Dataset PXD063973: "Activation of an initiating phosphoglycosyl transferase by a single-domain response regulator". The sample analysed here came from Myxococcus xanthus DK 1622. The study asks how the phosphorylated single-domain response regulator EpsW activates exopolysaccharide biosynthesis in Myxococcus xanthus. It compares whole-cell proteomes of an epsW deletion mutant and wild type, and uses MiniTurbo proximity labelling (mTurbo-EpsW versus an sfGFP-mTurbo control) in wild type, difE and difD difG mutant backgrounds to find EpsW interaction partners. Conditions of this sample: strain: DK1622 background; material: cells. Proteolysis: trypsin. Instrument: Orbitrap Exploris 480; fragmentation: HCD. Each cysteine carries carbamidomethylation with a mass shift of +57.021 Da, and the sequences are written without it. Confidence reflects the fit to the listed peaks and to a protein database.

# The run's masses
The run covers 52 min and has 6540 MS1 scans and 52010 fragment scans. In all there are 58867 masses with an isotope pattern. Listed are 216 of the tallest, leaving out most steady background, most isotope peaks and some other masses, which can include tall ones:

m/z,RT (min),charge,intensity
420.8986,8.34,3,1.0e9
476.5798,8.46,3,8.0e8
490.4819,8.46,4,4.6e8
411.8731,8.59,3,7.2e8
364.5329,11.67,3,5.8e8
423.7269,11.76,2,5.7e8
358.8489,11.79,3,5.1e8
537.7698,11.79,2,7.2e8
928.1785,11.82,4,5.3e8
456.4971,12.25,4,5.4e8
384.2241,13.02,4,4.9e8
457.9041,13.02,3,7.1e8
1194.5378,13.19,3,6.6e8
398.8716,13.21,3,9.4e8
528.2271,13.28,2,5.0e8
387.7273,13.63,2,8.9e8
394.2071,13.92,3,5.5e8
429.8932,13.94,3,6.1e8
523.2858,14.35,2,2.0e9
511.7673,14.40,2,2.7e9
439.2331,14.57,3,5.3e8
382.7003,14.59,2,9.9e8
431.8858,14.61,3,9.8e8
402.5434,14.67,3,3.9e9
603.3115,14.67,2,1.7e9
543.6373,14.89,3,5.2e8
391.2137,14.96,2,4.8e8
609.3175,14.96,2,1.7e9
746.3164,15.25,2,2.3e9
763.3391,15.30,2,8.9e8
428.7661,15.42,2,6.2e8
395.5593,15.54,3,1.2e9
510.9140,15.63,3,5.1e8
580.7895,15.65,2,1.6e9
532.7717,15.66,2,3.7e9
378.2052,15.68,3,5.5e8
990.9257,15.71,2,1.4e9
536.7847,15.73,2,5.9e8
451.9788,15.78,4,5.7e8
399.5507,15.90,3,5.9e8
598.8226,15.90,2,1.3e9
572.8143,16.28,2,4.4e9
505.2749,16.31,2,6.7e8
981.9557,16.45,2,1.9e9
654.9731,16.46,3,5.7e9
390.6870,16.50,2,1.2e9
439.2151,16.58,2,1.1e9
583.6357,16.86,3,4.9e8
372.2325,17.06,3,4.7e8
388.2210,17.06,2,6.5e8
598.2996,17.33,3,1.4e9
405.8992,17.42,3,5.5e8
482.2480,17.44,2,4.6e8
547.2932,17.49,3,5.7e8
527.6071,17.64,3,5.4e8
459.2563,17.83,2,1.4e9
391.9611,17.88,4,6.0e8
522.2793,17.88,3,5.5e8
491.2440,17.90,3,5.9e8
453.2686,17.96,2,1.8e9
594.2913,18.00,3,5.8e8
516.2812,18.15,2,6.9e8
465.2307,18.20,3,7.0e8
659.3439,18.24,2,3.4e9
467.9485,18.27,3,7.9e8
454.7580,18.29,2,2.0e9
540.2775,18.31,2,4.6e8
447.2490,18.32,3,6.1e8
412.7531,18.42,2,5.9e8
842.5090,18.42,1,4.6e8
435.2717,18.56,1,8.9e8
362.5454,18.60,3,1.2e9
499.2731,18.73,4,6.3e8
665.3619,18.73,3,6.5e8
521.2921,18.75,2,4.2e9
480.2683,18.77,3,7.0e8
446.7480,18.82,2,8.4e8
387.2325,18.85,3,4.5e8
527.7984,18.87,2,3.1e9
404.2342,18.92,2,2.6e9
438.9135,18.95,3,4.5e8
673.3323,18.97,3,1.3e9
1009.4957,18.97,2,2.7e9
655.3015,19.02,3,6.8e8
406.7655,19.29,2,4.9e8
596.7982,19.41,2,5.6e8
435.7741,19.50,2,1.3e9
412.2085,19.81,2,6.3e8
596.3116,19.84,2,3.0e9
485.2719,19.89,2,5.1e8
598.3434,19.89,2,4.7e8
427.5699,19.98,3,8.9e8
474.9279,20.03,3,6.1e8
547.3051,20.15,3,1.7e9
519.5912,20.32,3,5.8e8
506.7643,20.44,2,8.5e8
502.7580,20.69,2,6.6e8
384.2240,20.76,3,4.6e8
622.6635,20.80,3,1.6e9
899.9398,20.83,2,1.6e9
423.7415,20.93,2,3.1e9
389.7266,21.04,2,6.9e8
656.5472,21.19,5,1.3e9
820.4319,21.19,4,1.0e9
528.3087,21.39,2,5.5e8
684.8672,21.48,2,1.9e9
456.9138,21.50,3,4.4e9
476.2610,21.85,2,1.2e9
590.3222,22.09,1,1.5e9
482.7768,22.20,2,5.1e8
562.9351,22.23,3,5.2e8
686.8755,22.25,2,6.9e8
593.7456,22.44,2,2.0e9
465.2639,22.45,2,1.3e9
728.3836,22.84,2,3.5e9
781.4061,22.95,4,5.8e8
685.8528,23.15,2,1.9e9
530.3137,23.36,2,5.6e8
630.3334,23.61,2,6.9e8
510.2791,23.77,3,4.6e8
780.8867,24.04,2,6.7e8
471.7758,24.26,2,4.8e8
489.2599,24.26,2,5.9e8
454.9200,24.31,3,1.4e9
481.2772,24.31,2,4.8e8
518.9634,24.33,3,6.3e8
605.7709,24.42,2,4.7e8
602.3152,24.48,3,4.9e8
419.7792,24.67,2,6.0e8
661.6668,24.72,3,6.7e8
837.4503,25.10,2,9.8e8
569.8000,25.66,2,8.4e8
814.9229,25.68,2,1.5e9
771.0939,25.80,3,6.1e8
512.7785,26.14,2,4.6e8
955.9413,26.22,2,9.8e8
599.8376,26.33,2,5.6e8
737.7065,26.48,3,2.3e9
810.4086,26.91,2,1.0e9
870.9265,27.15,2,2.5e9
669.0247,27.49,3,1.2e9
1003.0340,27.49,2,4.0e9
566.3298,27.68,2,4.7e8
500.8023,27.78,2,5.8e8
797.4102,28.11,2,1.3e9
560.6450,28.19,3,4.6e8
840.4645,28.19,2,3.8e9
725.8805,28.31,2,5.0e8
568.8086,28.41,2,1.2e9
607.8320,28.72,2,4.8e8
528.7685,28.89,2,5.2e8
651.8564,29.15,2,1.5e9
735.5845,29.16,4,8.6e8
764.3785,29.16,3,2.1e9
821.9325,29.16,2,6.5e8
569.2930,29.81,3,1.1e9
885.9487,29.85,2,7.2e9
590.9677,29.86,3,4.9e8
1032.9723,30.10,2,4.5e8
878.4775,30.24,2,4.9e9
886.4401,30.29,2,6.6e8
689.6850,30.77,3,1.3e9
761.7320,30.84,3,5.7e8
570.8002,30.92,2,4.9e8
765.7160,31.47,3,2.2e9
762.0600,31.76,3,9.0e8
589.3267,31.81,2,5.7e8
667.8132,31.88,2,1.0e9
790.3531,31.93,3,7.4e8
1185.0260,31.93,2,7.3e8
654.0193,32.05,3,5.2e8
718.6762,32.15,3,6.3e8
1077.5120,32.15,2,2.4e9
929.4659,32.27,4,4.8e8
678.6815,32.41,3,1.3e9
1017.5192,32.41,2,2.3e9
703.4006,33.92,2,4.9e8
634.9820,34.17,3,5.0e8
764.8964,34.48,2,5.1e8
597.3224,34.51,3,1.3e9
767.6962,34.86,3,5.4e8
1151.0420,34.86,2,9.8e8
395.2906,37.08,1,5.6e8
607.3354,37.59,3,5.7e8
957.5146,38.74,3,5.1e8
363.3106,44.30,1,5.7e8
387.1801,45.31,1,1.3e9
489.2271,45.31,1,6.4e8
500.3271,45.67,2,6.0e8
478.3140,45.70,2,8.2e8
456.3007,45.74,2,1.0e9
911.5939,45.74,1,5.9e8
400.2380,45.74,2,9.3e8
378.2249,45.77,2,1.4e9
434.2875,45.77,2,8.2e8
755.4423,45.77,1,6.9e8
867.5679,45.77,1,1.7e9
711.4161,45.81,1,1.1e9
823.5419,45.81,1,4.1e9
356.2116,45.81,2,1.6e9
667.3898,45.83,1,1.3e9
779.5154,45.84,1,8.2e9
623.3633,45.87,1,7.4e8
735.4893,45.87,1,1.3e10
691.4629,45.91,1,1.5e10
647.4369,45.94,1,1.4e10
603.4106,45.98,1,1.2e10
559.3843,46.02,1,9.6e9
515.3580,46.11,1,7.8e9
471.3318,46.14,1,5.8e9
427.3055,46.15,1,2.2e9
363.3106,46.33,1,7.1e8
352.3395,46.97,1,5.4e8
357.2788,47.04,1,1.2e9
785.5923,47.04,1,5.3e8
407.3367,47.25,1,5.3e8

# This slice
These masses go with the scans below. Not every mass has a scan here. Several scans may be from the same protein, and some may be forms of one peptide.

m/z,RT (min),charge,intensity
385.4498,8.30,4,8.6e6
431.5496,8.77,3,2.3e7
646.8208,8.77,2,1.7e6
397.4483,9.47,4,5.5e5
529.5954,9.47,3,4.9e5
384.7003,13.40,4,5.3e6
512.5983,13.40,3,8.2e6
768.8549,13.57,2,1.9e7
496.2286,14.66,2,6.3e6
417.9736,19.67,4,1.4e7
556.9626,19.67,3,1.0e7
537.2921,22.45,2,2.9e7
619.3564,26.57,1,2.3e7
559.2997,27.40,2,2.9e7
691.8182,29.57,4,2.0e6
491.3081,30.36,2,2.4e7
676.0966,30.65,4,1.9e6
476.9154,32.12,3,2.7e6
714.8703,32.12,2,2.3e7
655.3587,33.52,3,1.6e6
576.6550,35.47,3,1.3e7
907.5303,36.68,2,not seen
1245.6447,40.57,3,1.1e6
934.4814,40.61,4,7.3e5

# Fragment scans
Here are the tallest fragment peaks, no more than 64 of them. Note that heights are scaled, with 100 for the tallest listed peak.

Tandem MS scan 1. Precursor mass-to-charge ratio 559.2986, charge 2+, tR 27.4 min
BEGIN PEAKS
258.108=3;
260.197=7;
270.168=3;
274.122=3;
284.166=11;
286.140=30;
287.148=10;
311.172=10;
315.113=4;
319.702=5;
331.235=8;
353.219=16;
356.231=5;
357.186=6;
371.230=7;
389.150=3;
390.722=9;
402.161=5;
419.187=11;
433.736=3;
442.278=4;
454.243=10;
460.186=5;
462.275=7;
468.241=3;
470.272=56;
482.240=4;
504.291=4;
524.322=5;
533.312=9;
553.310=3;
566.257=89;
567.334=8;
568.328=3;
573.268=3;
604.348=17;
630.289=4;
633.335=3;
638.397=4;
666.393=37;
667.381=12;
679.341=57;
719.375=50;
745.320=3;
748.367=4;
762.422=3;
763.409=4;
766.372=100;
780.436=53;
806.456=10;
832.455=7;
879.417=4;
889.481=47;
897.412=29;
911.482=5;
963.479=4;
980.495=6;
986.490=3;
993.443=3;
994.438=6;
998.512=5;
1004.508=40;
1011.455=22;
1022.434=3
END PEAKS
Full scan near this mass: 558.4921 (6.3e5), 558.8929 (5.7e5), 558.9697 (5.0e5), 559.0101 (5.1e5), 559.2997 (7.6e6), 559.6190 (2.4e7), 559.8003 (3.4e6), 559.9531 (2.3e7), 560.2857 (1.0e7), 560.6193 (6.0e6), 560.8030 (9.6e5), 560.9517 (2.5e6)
Interpreted peaks: 258.11 = int(DAA); 260.20 = y2; 274.12 = int(AAM); 286.14 = b3; 331.24 = y3; 389.15 = int(DAAM); 462.28 = y4; 533.31 = y5; 604.35 = y6; 719.38 = y7; 832.46 = y8; 889.48 = y9; 986.49 = y10-18; 1004.51 = y10
Peptide matches:
- LDGLDAAMALK (99%)
From: histidine kinase (MXAN_4640, Q1D3G7)

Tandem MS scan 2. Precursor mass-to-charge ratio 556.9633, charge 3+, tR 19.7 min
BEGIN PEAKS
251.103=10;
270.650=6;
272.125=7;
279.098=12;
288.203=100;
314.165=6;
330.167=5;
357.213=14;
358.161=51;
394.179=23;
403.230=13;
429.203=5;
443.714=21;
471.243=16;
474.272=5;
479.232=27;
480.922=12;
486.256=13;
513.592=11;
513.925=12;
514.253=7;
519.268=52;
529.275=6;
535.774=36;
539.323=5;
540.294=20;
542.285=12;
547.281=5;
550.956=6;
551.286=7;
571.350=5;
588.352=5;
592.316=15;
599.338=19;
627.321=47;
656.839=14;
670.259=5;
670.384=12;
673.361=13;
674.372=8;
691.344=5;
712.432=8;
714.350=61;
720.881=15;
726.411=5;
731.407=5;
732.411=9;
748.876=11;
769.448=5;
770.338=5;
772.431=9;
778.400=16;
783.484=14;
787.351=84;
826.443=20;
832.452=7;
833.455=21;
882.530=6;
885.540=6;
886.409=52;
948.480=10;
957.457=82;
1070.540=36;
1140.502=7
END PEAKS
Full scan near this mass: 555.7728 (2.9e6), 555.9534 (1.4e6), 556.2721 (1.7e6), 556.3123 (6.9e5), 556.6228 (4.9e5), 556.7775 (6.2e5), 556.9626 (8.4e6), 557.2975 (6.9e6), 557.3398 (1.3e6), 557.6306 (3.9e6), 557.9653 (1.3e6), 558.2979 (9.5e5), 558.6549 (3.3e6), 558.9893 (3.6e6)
Interpreted peaks: 270.65 = y4^2+; 288.20 = y2; 314.17 = y5^2+; 357.21 = b3; 358.16 = int(DEI); 394.18 = y6^2+; 403.23 = y3; 443.71 = y7^2+; 471.24 = int(DEII); 479.23 = y8^2+; 486.26 = b4; 519.27 = y13^3+; 535.77 = y9^2+; 540.29 = y4; 550.96 = precursor-18^3+; 551.29 = precursor-17^3+; 592.32 = y10^2+; 599.34 = b5; 627.32 = y5; 656.84 = y11^2+; 691.34 = b12^2+; 714.35 = y12^2+; 778.40 = y13^2+; 787.35 = y6; 882.53 = b8; 957.46 = y8; 1070.54 = y9
Peptide matches:
- LKDEIIAVCSHDLR (99%)
From: histidine kinase (MXAN_4640, Q1D3G7)

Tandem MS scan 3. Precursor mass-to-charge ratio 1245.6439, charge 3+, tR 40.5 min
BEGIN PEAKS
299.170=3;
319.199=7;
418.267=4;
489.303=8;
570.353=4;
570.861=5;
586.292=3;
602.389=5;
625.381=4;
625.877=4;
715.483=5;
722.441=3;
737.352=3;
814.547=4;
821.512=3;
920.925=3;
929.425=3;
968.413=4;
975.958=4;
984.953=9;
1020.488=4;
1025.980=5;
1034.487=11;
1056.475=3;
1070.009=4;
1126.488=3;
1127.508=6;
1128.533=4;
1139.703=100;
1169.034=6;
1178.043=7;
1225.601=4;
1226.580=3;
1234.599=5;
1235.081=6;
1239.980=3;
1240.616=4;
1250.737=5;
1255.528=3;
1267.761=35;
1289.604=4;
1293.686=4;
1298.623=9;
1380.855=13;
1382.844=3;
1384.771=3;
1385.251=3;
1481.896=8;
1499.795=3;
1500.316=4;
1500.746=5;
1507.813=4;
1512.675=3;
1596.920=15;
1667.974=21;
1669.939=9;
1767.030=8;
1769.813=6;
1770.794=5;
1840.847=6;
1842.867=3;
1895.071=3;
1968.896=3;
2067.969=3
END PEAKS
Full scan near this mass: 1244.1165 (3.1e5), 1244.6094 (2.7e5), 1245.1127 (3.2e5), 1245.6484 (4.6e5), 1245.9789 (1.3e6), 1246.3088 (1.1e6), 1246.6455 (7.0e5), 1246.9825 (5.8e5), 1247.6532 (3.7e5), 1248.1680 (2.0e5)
Interpreted peaks: 299.17 = int(AQV); 319.20 = y3; 418.27 = y4; 489.30 = y5; 570.35 = y11^2+; 570.86 = y11^2+ iso1; 602.39 = y6; 625.38 = y12-18^2+; 625.88 = y12-17^2+; 715.48 = y7; 737.35 = b7; 814.55 = y8; 920.93 = b18^2+; 968.41 = b9; 975.96 = b19-18^2+; 984.95 = b19^2+; 1025.98 = b20-17^2+; 1034.49 = b20^2+; 1070.01 = b21^2+; 1126.49 = b11; 1127.51 = b22^2+; 1139.70 = y11; 1169.03 = b23-18^2+; 1178.04 = b23^2+; 1225.60 = b24-18^2+; 1234.60 = b24^2+; 1239.98 = precursor-17^3+; 1250.74 = y12-17; 1255.53 = b12; 1267.76 = y12; 1289.60 = b25-18^2+; 1298.62 = b25^2+; 1380.86 = y13; 1481.90 = y14; 1499.80 = y29^2+; 1512.68 = b14; 1596.92 = y15; 1667.97 = y16; 1767.03 = y17; 1769.81 = b17; 1840.85 = b18; 1895.07 = y18; 1968.90 = b19; 2067.97 = b20
Peptide matches:
- LTSSGYQCASAEKESGLAQVADTLQPEVVLLAVTAK (99%)
From: histidine kinase (MXAN_4640, Q1D3G7)

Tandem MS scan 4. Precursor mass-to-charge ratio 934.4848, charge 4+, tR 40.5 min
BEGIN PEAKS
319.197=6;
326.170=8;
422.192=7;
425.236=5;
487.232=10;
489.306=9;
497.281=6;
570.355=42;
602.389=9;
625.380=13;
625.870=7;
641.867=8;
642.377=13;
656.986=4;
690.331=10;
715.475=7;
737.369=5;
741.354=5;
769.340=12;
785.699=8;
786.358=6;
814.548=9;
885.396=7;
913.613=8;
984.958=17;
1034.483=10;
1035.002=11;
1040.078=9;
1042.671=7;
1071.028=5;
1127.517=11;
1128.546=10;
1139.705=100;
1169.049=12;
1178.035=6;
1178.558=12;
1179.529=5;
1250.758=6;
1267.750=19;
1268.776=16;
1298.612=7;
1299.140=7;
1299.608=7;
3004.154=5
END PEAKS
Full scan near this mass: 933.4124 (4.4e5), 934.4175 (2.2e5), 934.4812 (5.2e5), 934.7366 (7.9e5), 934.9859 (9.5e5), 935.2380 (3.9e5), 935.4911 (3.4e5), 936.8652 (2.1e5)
Same neutral mass as scan 3, at another charge and at about the same time. Shared peaks include scan 3's y3, y5, y6, y7, y8, y11, y11^2+ and y12.
Interpreted peaks: 319.20 = y3; 326.17 = int(PEV); 425.24 = int(PEVV); 489.31 = y5; 570.36 = y11^2+; 602.39 = y6; 625.38 = y12-18^2+; 625.87 = y12-17^2+; 715.48 = y7; 814.55 = y8; 885.40 = b17^2+; 913.61 = y9; 984.96 = b19^2+; 1034.48 = b20^2+; 1042.67 = y10; 1127.52 = b22^2+; 1139.71 = y11; 1169.05 = b23-18^2+; 1178.04 = b23^2+; 1250.76 = y12-17; 1267.75 = y12; 1298.61 = b25^2+
Peptide matches:
- LTSSGYQCASAEKESGLAQVADTLQPEVVLLAVTAK (90%)
From: histidine kinase (MXAN_4640, Q1D3G7)

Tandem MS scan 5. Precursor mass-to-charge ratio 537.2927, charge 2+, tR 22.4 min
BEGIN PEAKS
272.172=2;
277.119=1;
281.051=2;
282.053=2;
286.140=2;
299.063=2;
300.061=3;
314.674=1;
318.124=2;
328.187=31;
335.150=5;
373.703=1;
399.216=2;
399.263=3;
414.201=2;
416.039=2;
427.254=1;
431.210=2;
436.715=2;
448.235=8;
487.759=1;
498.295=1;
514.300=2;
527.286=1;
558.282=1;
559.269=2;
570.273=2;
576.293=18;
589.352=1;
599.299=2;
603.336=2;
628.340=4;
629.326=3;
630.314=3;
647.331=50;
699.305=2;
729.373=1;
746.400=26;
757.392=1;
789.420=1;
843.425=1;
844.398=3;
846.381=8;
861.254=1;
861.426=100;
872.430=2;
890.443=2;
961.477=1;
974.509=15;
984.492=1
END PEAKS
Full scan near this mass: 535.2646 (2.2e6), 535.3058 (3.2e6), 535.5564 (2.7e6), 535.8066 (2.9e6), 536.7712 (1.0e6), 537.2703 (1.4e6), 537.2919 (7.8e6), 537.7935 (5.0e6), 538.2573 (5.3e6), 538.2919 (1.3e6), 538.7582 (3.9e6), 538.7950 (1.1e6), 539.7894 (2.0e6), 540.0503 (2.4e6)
Interpreted peaks: 286.14 = int(DVA); 318.12 = y2-17; 328.19 = b3; 335.15 = y2; 373.70 = y6^2+; 399.26 = a4; 414.20 = int(DVAQ); 427.25 = b4; 448.24 = y3; 487.76 = y8^2+; 498.30 = b5; 558.28 = y4-18; 559.27 = y4-17; 576.29 = y4; 647.33 = y5; 729.37 = y6-17; 746.40 = y6; 844.40 = y7-17; 861.43 = y7; 974.51 = y8
Peptide matches:
- VLDVAQLCR (99%)
From: histidine kinase (MXAN_4640, Q1D3G7)

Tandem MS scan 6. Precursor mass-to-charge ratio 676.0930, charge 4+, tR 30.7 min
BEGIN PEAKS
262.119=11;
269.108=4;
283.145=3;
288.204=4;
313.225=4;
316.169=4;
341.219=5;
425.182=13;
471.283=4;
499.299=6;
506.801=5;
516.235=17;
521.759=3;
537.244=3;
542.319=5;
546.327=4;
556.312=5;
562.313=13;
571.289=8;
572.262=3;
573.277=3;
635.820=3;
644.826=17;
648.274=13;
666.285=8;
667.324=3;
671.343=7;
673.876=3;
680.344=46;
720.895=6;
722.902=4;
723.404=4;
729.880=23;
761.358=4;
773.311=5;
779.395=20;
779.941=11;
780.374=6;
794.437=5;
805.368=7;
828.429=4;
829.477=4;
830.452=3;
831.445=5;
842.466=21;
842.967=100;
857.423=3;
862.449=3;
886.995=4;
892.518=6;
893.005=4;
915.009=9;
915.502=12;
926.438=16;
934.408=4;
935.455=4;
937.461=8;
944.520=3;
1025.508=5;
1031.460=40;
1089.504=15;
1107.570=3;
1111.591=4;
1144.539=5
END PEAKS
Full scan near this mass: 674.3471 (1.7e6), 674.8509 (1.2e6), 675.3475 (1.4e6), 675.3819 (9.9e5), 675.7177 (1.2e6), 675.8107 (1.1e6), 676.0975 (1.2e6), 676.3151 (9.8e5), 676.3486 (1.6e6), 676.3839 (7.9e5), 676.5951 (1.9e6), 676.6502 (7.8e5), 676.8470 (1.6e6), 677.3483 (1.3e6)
Interpreted peaks: 516.24 = y9^2+; 521.76 = b11^2+; 571.29 = b12^2+; 635.82 = b13-18^2+; 644.83 = b13^2+; 671.34 = b14-18^2+; 680.34 = b14^2+; 729.88 = b15^2+; 805.37 = y7; 934.41 = y8; 1031.46 = y9; 1144.54 = y10
Peptide matches:
- HPDAISHLGGGVFAVVLPECQAEAAR (90%)
From: histidine kinase (MXAN_4640, Q1D3G7)
Probable second peptide in the scan: NFYFLEM[Oxidation]NTR/2 at m/z 675.81, with 262.12 = b2; 425.18 = b3; 537.24 = y4; 666.29 = y5; 926.44 = y7; 1089.50 = y8

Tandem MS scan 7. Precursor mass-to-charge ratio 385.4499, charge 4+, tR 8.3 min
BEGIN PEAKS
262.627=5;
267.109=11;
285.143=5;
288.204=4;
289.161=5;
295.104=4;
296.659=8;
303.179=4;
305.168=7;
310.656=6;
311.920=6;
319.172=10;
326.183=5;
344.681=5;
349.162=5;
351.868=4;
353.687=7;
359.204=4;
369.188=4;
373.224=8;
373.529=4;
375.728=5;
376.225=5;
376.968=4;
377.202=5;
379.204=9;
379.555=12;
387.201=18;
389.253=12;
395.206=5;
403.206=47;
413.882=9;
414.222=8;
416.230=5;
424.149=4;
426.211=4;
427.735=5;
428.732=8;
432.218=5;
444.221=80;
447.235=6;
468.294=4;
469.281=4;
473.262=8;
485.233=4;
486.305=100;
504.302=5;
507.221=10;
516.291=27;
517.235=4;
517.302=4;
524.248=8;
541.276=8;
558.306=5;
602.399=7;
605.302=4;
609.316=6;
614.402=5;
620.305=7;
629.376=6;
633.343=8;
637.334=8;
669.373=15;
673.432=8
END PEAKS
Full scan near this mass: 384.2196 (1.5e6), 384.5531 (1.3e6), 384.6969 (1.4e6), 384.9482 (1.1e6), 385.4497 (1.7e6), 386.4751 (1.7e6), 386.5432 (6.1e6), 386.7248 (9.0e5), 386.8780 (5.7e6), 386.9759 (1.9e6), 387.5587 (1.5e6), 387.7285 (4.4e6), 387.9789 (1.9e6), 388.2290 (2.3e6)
Interpreted peaks: 377.20 = y6^2+; 427.74 = y7^2+; 517.24 = b5
Peptide matches:
- RTGSDPATGLHDRR (60%)
From: histidine kinase (MXAN_4640, Q1D3G7), if the peptide is right
Probable second peptide in the scan: KEHELINNR/3 at m/z 384.88, with 289.16 = y2; 395.21 = b3; 403.21 = y3; 516.29 = y4; 524.25 = b4; 629.38 = y5; 637.33 = b5

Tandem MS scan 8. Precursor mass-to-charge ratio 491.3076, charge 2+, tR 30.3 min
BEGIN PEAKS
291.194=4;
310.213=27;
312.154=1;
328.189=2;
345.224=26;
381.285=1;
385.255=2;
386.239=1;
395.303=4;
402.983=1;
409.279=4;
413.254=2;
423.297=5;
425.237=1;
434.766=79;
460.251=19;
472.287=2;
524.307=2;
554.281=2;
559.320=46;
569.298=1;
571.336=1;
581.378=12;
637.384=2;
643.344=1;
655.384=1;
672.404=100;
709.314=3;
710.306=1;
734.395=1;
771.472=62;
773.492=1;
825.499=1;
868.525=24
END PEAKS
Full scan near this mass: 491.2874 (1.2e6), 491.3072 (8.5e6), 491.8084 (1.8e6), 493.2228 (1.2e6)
Interpreted peaks: 310.21 = b3; 328.19 = y6-17^2+; 345.22 = y3; 386.24 = y7^2+; 395.30 = a4; 409.28 = int(PVLV); 423.30 = b4; 434.77 = y8^2+; 460.25 = y4; 524.31 = int(PVLVD); 559.32 = y5; 672.40 = y6; 771.47 = y7; 868.53 = y8
Peptide matches:
- LPVLVDLGR (99%)
From: histidine kinase (MXAN_4640, Q1D3G7)

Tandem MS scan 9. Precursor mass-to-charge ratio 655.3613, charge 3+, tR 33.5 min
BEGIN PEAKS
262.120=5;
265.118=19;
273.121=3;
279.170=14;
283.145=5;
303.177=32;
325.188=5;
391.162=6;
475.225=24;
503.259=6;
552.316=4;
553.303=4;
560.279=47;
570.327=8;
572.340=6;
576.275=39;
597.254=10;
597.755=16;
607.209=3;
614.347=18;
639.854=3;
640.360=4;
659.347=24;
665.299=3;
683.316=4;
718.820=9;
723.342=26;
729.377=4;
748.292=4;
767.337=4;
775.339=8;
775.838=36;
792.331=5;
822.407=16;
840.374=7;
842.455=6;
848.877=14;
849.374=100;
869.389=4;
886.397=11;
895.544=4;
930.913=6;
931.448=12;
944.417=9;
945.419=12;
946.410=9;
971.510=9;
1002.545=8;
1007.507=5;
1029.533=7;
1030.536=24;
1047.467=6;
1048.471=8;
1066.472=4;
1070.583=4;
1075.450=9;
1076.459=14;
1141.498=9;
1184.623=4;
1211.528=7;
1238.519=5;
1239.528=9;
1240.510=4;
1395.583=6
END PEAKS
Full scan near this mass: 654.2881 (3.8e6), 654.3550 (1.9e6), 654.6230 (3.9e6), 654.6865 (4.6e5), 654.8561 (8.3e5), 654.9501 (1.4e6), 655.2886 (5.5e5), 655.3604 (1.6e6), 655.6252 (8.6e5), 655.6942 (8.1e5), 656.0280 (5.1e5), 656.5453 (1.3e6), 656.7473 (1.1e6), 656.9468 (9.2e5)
Interpreted peaks: no assignments
Peptide matches: not identified
Seems to contain ions of: NAHSATTWSGQYVGGAEAR/3 at m/z 654.97, with 503.26 = y5; 560.28 = y6; 659.35 = y7; 683.32 = b7; 822.41 = y8; 869.39 = b8; 1141.50 = b11

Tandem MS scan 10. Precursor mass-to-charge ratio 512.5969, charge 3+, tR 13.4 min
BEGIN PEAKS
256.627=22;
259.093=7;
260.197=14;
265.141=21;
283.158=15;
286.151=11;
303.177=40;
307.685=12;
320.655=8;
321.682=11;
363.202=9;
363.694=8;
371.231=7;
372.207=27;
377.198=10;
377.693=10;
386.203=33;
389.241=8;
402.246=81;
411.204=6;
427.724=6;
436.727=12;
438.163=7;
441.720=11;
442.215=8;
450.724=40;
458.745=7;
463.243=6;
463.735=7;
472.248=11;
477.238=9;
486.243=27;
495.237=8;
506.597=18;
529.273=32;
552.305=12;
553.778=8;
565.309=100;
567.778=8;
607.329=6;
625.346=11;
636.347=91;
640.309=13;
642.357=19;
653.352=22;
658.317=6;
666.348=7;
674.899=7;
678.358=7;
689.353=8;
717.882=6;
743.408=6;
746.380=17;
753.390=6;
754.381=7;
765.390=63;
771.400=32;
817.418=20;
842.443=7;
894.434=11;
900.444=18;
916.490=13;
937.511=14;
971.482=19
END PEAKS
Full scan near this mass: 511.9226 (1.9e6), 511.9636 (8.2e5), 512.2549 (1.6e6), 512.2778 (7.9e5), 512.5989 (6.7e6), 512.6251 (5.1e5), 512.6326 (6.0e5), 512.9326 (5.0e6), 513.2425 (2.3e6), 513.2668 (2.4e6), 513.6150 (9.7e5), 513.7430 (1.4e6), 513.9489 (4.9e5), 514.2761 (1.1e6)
Interpreted peaks: 256.63 = b4-17^2+; 259.09 = int(EE); 265.14 = b4^2+; 283.16 = y4^2+; 286.15 = y2-17; 303.18 = y2; 321.68 = b5^2+; 377.20 = b6-18^2+; 377.69 = b6-17^2+; 386.20 = b6^2+; 402.25 = y3; 441.72 = b7-18^2+; 442.22 = b7-17^2+; 450.72 = b7^2+; 477.24 = b8-18^2+; 486.24 = b8^2+; 506.60 = precursor-18^3+; 529.27 = b4; 565.31 = y4; 567.78 = b9^2+; 636.35 = y5; 642.36 = b5; 743.41 = a6; 753.39 = b6-18; 754.38 = b6-17; 765.39 = y6; 771.40 = b6; 894.43 = y7; 900.44 = b7; 971.48 = b8
Peptide matches:
- KREDLEEAYVQR (99%)
From: histidine kinase (MXAN_4640, Q1D3G7)

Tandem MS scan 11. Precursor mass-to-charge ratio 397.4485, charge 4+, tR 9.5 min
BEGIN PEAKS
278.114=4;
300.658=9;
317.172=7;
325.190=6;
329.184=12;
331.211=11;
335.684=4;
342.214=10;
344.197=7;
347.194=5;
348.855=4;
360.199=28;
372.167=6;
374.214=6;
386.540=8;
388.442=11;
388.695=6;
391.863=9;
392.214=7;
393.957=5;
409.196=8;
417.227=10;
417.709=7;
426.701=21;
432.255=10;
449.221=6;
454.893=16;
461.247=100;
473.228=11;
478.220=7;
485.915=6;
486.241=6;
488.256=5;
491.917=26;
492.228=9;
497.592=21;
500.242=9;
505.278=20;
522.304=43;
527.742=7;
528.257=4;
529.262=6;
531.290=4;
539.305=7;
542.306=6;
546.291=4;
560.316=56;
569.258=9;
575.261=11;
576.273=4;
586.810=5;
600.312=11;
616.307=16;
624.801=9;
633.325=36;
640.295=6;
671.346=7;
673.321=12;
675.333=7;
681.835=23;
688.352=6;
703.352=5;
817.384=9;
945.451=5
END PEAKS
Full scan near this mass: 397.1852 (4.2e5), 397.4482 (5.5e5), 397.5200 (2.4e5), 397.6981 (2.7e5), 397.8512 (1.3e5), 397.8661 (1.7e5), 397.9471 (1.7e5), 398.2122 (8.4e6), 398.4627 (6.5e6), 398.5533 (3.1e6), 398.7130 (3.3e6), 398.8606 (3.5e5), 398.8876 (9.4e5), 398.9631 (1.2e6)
Interpreted peaks: 331.21 = y3; 426.70 = b8^2+; 432.26 = y4; 492.23 = b9^2+; 500.24 = b4; 527.74 = b10^2+; 569.26 = b11-18^2+
Peptide matches:
- LDRDTHGGMATTVGR (90%)
From: aspartate-semialdehyde dehydrogenase (asd, Q1D7W5)
Probable second peptide in the scan: KVNYQVTNAR/3 at m/z 398.22, with 342.21 = b3; 360.20 = y3; 461.25 = y4; 505.28 = b4; 560.32 = y5

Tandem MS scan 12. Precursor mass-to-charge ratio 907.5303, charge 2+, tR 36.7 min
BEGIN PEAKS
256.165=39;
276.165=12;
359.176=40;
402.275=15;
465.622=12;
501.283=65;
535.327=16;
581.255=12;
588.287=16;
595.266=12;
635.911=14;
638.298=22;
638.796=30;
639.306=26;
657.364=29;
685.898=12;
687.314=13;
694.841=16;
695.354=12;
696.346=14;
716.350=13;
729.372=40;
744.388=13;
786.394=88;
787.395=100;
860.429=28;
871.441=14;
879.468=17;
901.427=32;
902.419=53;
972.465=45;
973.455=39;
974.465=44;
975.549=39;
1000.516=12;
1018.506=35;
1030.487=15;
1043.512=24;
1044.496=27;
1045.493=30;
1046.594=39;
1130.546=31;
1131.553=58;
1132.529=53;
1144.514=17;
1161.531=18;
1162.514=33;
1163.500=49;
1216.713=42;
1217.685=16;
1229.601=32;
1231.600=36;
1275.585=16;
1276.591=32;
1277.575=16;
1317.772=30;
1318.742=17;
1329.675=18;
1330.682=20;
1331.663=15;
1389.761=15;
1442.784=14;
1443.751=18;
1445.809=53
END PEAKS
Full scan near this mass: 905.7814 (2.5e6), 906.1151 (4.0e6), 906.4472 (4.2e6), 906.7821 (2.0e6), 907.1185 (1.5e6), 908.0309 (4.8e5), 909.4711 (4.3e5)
Interpreted peaks: 256.17 = b3; 402.28 = y4; 685.90 = y14-18^2+; 975.55 = y9; 1046.59 = y10; 1216.71 = y12; 1317.77 = y13; 1445.81 = y15
Peptide matches:
- AALIGATGLAGQQFIAALK (90%)
From: aspartate-semialdehyde dehydrogenase (asd, Q1D7W5)

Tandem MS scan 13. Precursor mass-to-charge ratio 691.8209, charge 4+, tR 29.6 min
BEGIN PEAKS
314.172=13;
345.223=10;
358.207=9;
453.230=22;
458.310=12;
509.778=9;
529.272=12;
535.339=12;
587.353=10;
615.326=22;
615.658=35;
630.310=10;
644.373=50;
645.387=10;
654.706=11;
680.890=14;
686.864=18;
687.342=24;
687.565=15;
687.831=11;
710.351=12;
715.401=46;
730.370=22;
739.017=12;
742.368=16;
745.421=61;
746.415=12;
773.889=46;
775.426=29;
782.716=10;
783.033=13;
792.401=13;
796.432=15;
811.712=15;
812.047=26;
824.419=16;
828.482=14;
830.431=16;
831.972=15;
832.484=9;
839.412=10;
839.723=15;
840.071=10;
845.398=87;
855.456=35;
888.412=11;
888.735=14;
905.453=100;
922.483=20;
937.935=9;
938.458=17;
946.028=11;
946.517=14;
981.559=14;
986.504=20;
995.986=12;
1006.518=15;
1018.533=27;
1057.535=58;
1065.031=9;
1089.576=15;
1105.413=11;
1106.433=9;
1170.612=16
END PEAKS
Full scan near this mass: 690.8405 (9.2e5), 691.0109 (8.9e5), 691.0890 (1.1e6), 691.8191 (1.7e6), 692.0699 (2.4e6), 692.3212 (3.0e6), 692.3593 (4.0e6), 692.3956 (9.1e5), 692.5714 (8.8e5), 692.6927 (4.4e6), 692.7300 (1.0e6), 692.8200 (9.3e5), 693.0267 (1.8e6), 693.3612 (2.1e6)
Interpreted peaks: 630.31 = y11^2+; 686.86 = y12^2+; 687.57 = precursor-17^4+; 730.37 = y13^2+; 739.02 = y20^3+; 773.89 = y14^2+; 782.72 = y21^3+; 811.71 = y22^3+; 812.05 = y22^3+ iso1; 830.43 = y15^2+; 845.40 = y23^3+; 888.41 = y24^3+; 938.46 = y17^2+; 995.99 = y18^2+; 1105.41 = b10
Peptide matches:
- TETSMSHDSEISSIDDAIRDIQEGK (99%)
From: 3,4-dihydroxy-2-butanone 4-phosphate synthase (ribB, A0AAE6G099)
Probable second peptide in the scan: GKVVDGDAIMAICTGELVAR/3 at m/z 692.36, with 345.22 = y3; 458.31 = y4; 587.35 = y5; 644.37 = y6; 742.37 = b8; 745.42 = y7; 855.46 = b9; 905.45 = y8; 986.50 = b10; 1018.53 = y9; 1057.54 = b11; 1089.58 = y10; 1170.61 = b12

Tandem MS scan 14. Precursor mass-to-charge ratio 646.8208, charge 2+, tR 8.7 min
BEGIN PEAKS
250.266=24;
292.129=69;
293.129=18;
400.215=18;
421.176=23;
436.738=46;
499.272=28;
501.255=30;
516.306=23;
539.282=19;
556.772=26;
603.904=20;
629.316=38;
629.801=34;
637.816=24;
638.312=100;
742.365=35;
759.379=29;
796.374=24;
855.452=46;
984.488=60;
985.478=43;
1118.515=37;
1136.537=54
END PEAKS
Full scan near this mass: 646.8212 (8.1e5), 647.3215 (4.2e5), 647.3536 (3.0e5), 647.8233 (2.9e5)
Interpreted peaks: 292.13 = b2; 421.18 = b3; 436.74 = y7^2+; 499.27 = y4-17; 501.26 = y8^2+; 516.31 = y4; 556.77 = y9-17^2+; 637.82 = precursor-18^2+; 638.31 = precursor-17^2+; 742.37 = y6-17; 759.38 = y6; 855.45 = y7-17; 984.49 = y8-17; 1118.52 = b9
Peptide matches:
- YQELNEANRR (99%)
From: histidine kinase (MXAN_4640, Q1D3G7)

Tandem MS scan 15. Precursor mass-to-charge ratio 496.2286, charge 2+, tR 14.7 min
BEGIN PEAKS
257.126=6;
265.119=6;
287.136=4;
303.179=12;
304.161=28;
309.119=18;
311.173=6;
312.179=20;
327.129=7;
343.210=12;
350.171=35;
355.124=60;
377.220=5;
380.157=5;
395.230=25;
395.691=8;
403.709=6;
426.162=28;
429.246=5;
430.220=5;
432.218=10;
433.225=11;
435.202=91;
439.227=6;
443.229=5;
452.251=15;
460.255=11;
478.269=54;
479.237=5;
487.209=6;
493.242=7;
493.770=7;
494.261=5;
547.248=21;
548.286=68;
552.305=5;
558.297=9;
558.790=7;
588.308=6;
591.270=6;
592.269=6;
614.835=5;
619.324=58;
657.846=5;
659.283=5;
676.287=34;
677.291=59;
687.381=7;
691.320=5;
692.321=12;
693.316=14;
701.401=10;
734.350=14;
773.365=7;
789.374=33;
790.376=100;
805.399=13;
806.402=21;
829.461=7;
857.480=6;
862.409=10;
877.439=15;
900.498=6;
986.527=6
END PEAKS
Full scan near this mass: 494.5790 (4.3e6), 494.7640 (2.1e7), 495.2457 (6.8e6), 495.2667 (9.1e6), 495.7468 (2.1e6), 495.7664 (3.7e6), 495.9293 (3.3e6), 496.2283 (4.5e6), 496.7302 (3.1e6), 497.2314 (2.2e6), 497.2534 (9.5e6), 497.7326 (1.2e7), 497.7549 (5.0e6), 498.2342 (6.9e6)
Interpreted peaks: 287.14 = y2-17; 304.16 = y2; 355.12 = b4-18; 426.16 = b5-18; 435.20 = y3; 548.29 = y4; 619.32 = y5; 734.35 = y6; 773.37 = y7-18; 862.41 = y8
Peptide matches:
- EAGDALMER (99%)
From: histidine kinase (MXAN_4640, Q1D3G7)

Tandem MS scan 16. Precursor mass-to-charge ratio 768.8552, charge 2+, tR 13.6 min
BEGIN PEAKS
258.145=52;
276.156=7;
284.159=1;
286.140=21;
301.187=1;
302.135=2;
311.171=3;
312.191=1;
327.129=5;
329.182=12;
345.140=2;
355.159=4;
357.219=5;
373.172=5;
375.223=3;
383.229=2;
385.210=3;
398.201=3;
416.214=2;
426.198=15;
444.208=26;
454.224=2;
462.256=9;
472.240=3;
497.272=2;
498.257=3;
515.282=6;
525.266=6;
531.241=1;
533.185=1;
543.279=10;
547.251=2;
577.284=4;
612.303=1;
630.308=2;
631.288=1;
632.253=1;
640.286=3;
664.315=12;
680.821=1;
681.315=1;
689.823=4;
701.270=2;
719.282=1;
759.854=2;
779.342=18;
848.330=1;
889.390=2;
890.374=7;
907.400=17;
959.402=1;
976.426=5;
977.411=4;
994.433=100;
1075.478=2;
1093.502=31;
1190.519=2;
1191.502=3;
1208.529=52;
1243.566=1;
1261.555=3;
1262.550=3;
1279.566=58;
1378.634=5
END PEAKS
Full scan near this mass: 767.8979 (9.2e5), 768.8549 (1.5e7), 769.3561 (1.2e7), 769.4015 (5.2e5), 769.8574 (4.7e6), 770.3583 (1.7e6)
Interpreted peaks: 258.15 = b3; 276.16 = y2; 286.14 = int(VAD); 301.19 = a4; 302.14 = int(DVS); 311.17 = b4-18; 329.18 = b4; 373.17 = int(ADVS); 375.22 = y3; 385.21 = int(VADV); 416.21 = a5; 426.20 = b5-18; 444.21 = b5; 462.26 = y4; 515.28 = a6; 525.27 = b6-18; 543.28 = b6; 547.25 = y10^2+; 577.28 = y5; 612.30 = b7-18; 630.31 = b7; 640.29 = y12^2+; 664.32 = y6; 680.82 = y13-18^2+; 689.82 = y13^2+; 759.85 = precursor-18^2+; 779.34 = y7; 889.39 = y8-18; 890.37 = y8-17; 907.40 = y8; 976.43 = y9-18; 977.41 = y9-17; 994.43 = y9; 1093.50 = y10; 1190.52 = y11-18; 1191.50 = y11-17; 1208.53 = y11; 1261.56 = b13; 1262.55 = y12-17; 1279.57 = y12; 1378.63 = y13
Peptide matches:
- SAVADVSQDSDSVEK (99%)
From: histidine kinase (MXAN_4640, Q1D3G7)

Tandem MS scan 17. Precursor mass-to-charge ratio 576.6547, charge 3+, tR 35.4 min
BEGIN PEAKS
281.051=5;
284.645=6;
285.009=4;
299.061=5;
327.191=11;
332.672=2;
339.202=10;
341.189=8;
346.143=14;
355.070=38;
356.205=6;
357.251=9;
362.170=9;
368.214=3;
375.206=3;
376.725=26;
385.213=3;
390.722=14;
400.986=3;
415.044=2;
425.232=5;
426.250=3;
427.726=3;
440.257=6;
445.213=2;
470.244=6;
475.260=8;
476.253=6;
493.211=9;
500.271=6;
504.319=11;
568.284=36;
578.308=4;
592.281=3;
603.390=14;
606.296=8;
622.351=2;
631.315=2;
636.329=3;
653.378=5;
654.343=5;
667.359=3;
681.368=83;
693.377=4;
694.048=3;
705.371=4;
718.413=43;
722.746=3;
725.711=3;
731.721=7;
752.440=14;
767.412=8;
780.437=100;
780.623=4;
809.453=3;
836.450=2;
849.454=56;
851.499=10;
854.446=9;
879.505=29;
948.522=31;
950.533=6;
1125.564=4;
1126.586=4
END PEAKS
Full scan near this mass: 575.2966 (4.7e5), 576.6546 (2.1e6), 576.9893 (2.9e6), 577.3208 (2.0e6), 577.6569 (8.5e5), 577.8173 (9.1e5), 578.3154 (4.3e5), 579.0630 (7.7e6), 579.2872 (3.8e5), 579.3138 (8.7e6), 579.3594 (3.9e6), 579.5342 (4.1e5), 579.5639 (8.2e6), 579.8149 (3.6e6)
Interpreted peaks: 284.65 = b5^2+; 332.67 = b6-17^2+; 341.19 = b6^2+; 346.14 = int(VMD); 356.21 = b3; 357.25 = y3; 362.17 = int(DVF); 390.72 = b7^2+; 425.23 = y7^2+; 440.26 = b8^2+; 445.21 = int(VVMD); 493.21 = int(MDVF); 504.32 = y4; 568.28 = b5; 603.39 = y5; 681.37 = b6; 718.41 = y6; 752.44 = a7; 780.44 = b7; 849.45 = y7; 879.51 = b8; 948.52 = y8; 1125.56 = b10
Peptide matches:
- AQRPDLVVMDVFLPK (99%)
From: histidine kinase (MXAN_4640, Q1D3G7)

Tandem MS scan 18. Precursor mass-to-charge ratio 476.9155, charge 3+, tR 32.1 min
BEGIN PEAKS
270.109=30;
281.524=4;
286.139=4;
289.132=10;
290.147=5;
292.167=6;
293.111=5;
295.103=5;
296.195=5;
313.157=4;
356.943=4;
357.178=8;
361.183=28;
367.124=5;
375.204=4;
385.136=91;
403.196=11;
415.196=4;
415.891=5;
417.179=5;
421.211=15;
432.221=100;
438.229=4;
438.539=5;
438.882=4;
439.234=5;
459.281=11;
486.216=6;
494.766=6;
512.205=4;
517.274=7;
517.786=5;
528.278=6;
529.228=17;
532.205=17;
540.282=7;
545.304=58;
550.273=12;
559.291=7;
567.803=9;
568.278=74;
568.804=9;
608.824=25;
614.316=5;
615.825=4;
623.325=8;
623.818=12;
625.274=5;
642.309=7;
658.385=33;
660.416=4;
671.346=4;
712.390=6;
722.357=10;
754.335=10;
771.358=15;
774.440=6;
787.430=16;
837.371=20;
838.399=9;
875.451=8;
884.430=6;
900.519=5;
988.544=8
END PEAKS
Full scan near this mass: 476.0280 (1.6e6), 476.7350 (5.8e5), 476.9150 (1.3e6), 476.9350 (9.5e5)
Interpreted peaks: 286.14 = b3; 290.15 = y2; 357.18 = int(NEL); 361.18 = y3; 415.20 = y4-17; 432.22 = y4; 486.22 = int(NELE); 512.21 = b5-17; 528.28 = y5-17; 529.23 = b5; 545.30 = y5; 614.32 = a6; 625.27 = b6-17; 642.31 = b6; 658.39 = y6; 754.34 = b7-17; 771.36 = b7; 787.43 = y7; 884.43 = b8; 900.52 = y8
Peptide matches:
- DAVNELEILAADR (99%)
From: histidine kinase (MXAN_4640, Q1D3G7)

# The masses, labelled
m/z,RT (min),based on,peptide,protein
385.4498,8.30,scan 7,RTGSDPATGLHDRR (uncertain),"histidine kinase (Q1D3G7), if the peptide is right"
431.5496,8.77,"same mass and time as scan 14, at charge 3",YQELNEANRR,histidine kinase (Q1D3G7)
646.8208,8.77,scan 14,YQELNEANRR,histidine kinase (Q1D3G7)
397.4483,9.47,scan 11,LDRDTHGGMATTVGR,asd
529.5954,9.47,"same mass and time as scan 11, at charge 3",LDRDTHGGMATTVGR,asd
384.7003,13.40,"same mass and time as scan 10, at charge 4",KREDLEEAYVQR,histidine kinase (Q1D3G7)
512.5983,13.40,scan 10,KREDLEEAYVQR,histidine kinase (Q1D3G7)
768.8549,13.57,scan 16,SAVADVSQDSDSVEK,histidine kinase (Q1D3G7)
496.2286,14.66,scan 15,EAGDALMER,histidine kinase (Q1D3G7)
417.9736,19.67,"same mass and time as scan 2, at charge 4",LKDEIIAVCSHDLR,histidine kinase (Q1D3G7)
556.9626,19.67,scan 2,LKDEIIAVCSHDLR,histidine kinase (Q1D3G7)
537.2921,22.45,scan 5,VLDVAQLCR,histidine kinase (Q1D3G7)
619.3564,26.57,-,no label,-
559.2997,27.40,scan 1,LDGLDAAMALK,histidine kinase (Q1D3G7)
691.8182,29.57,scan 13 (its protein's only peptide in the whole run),TETSMSHDSEISSIDDAIRDIQEGK,ribB (rests on one peptide)
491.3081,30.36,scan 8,LPVLVDLGR,histidine kinase (Q1D3G7)
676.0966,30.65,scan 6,HPDAISHLGGGVFAVVLPECQAEAAR,histidine kinase (Q1D3G7)
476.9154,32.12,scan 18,DAVNELEILAADR,histidine kinase (Q1D3G7)
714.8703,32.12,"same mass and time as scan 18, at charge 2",DAVNELEILAADR,histidine kinase (Q1D3G7)
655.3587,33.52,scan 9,no label,-
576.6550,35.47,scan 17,AQRPDLVVMDVFLPK,histidine kinase (Q1D3G7)
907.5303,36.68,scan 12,AALIGATGLAGQQFIAALK,asd
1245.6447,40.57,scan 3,LTSSGYQCASAEKESGLAQVADTLQPEVVLLAVTAK,histidine kinase (Q1D3G7)
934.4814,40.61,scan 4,LTSSGYQCASAEKESGLAQVADTLQPEVVLLAVTAK,histidine kinase (Q1D3G7)

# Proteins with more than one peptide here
- Scans 1, 2, 3, 4, 5, 6, 8, 10, 14, 15, 16, 17 and 18: 12 peptides of histidine kinase (MXAN_4640, Q1D3G7). These scans cover residues 16-60, 78-86, 298-319, 326-339, 399-420, 606-631, 764-789 and 809-823 of its 836 residues. Scan 7 may belong here too.
- Scans 11 and 12: 2 peptides of aspartate-semialdehyde dehydrogenase (asd, Q1D7W5). These scans cover residues 6-24 and 306-320 of its 362 residues.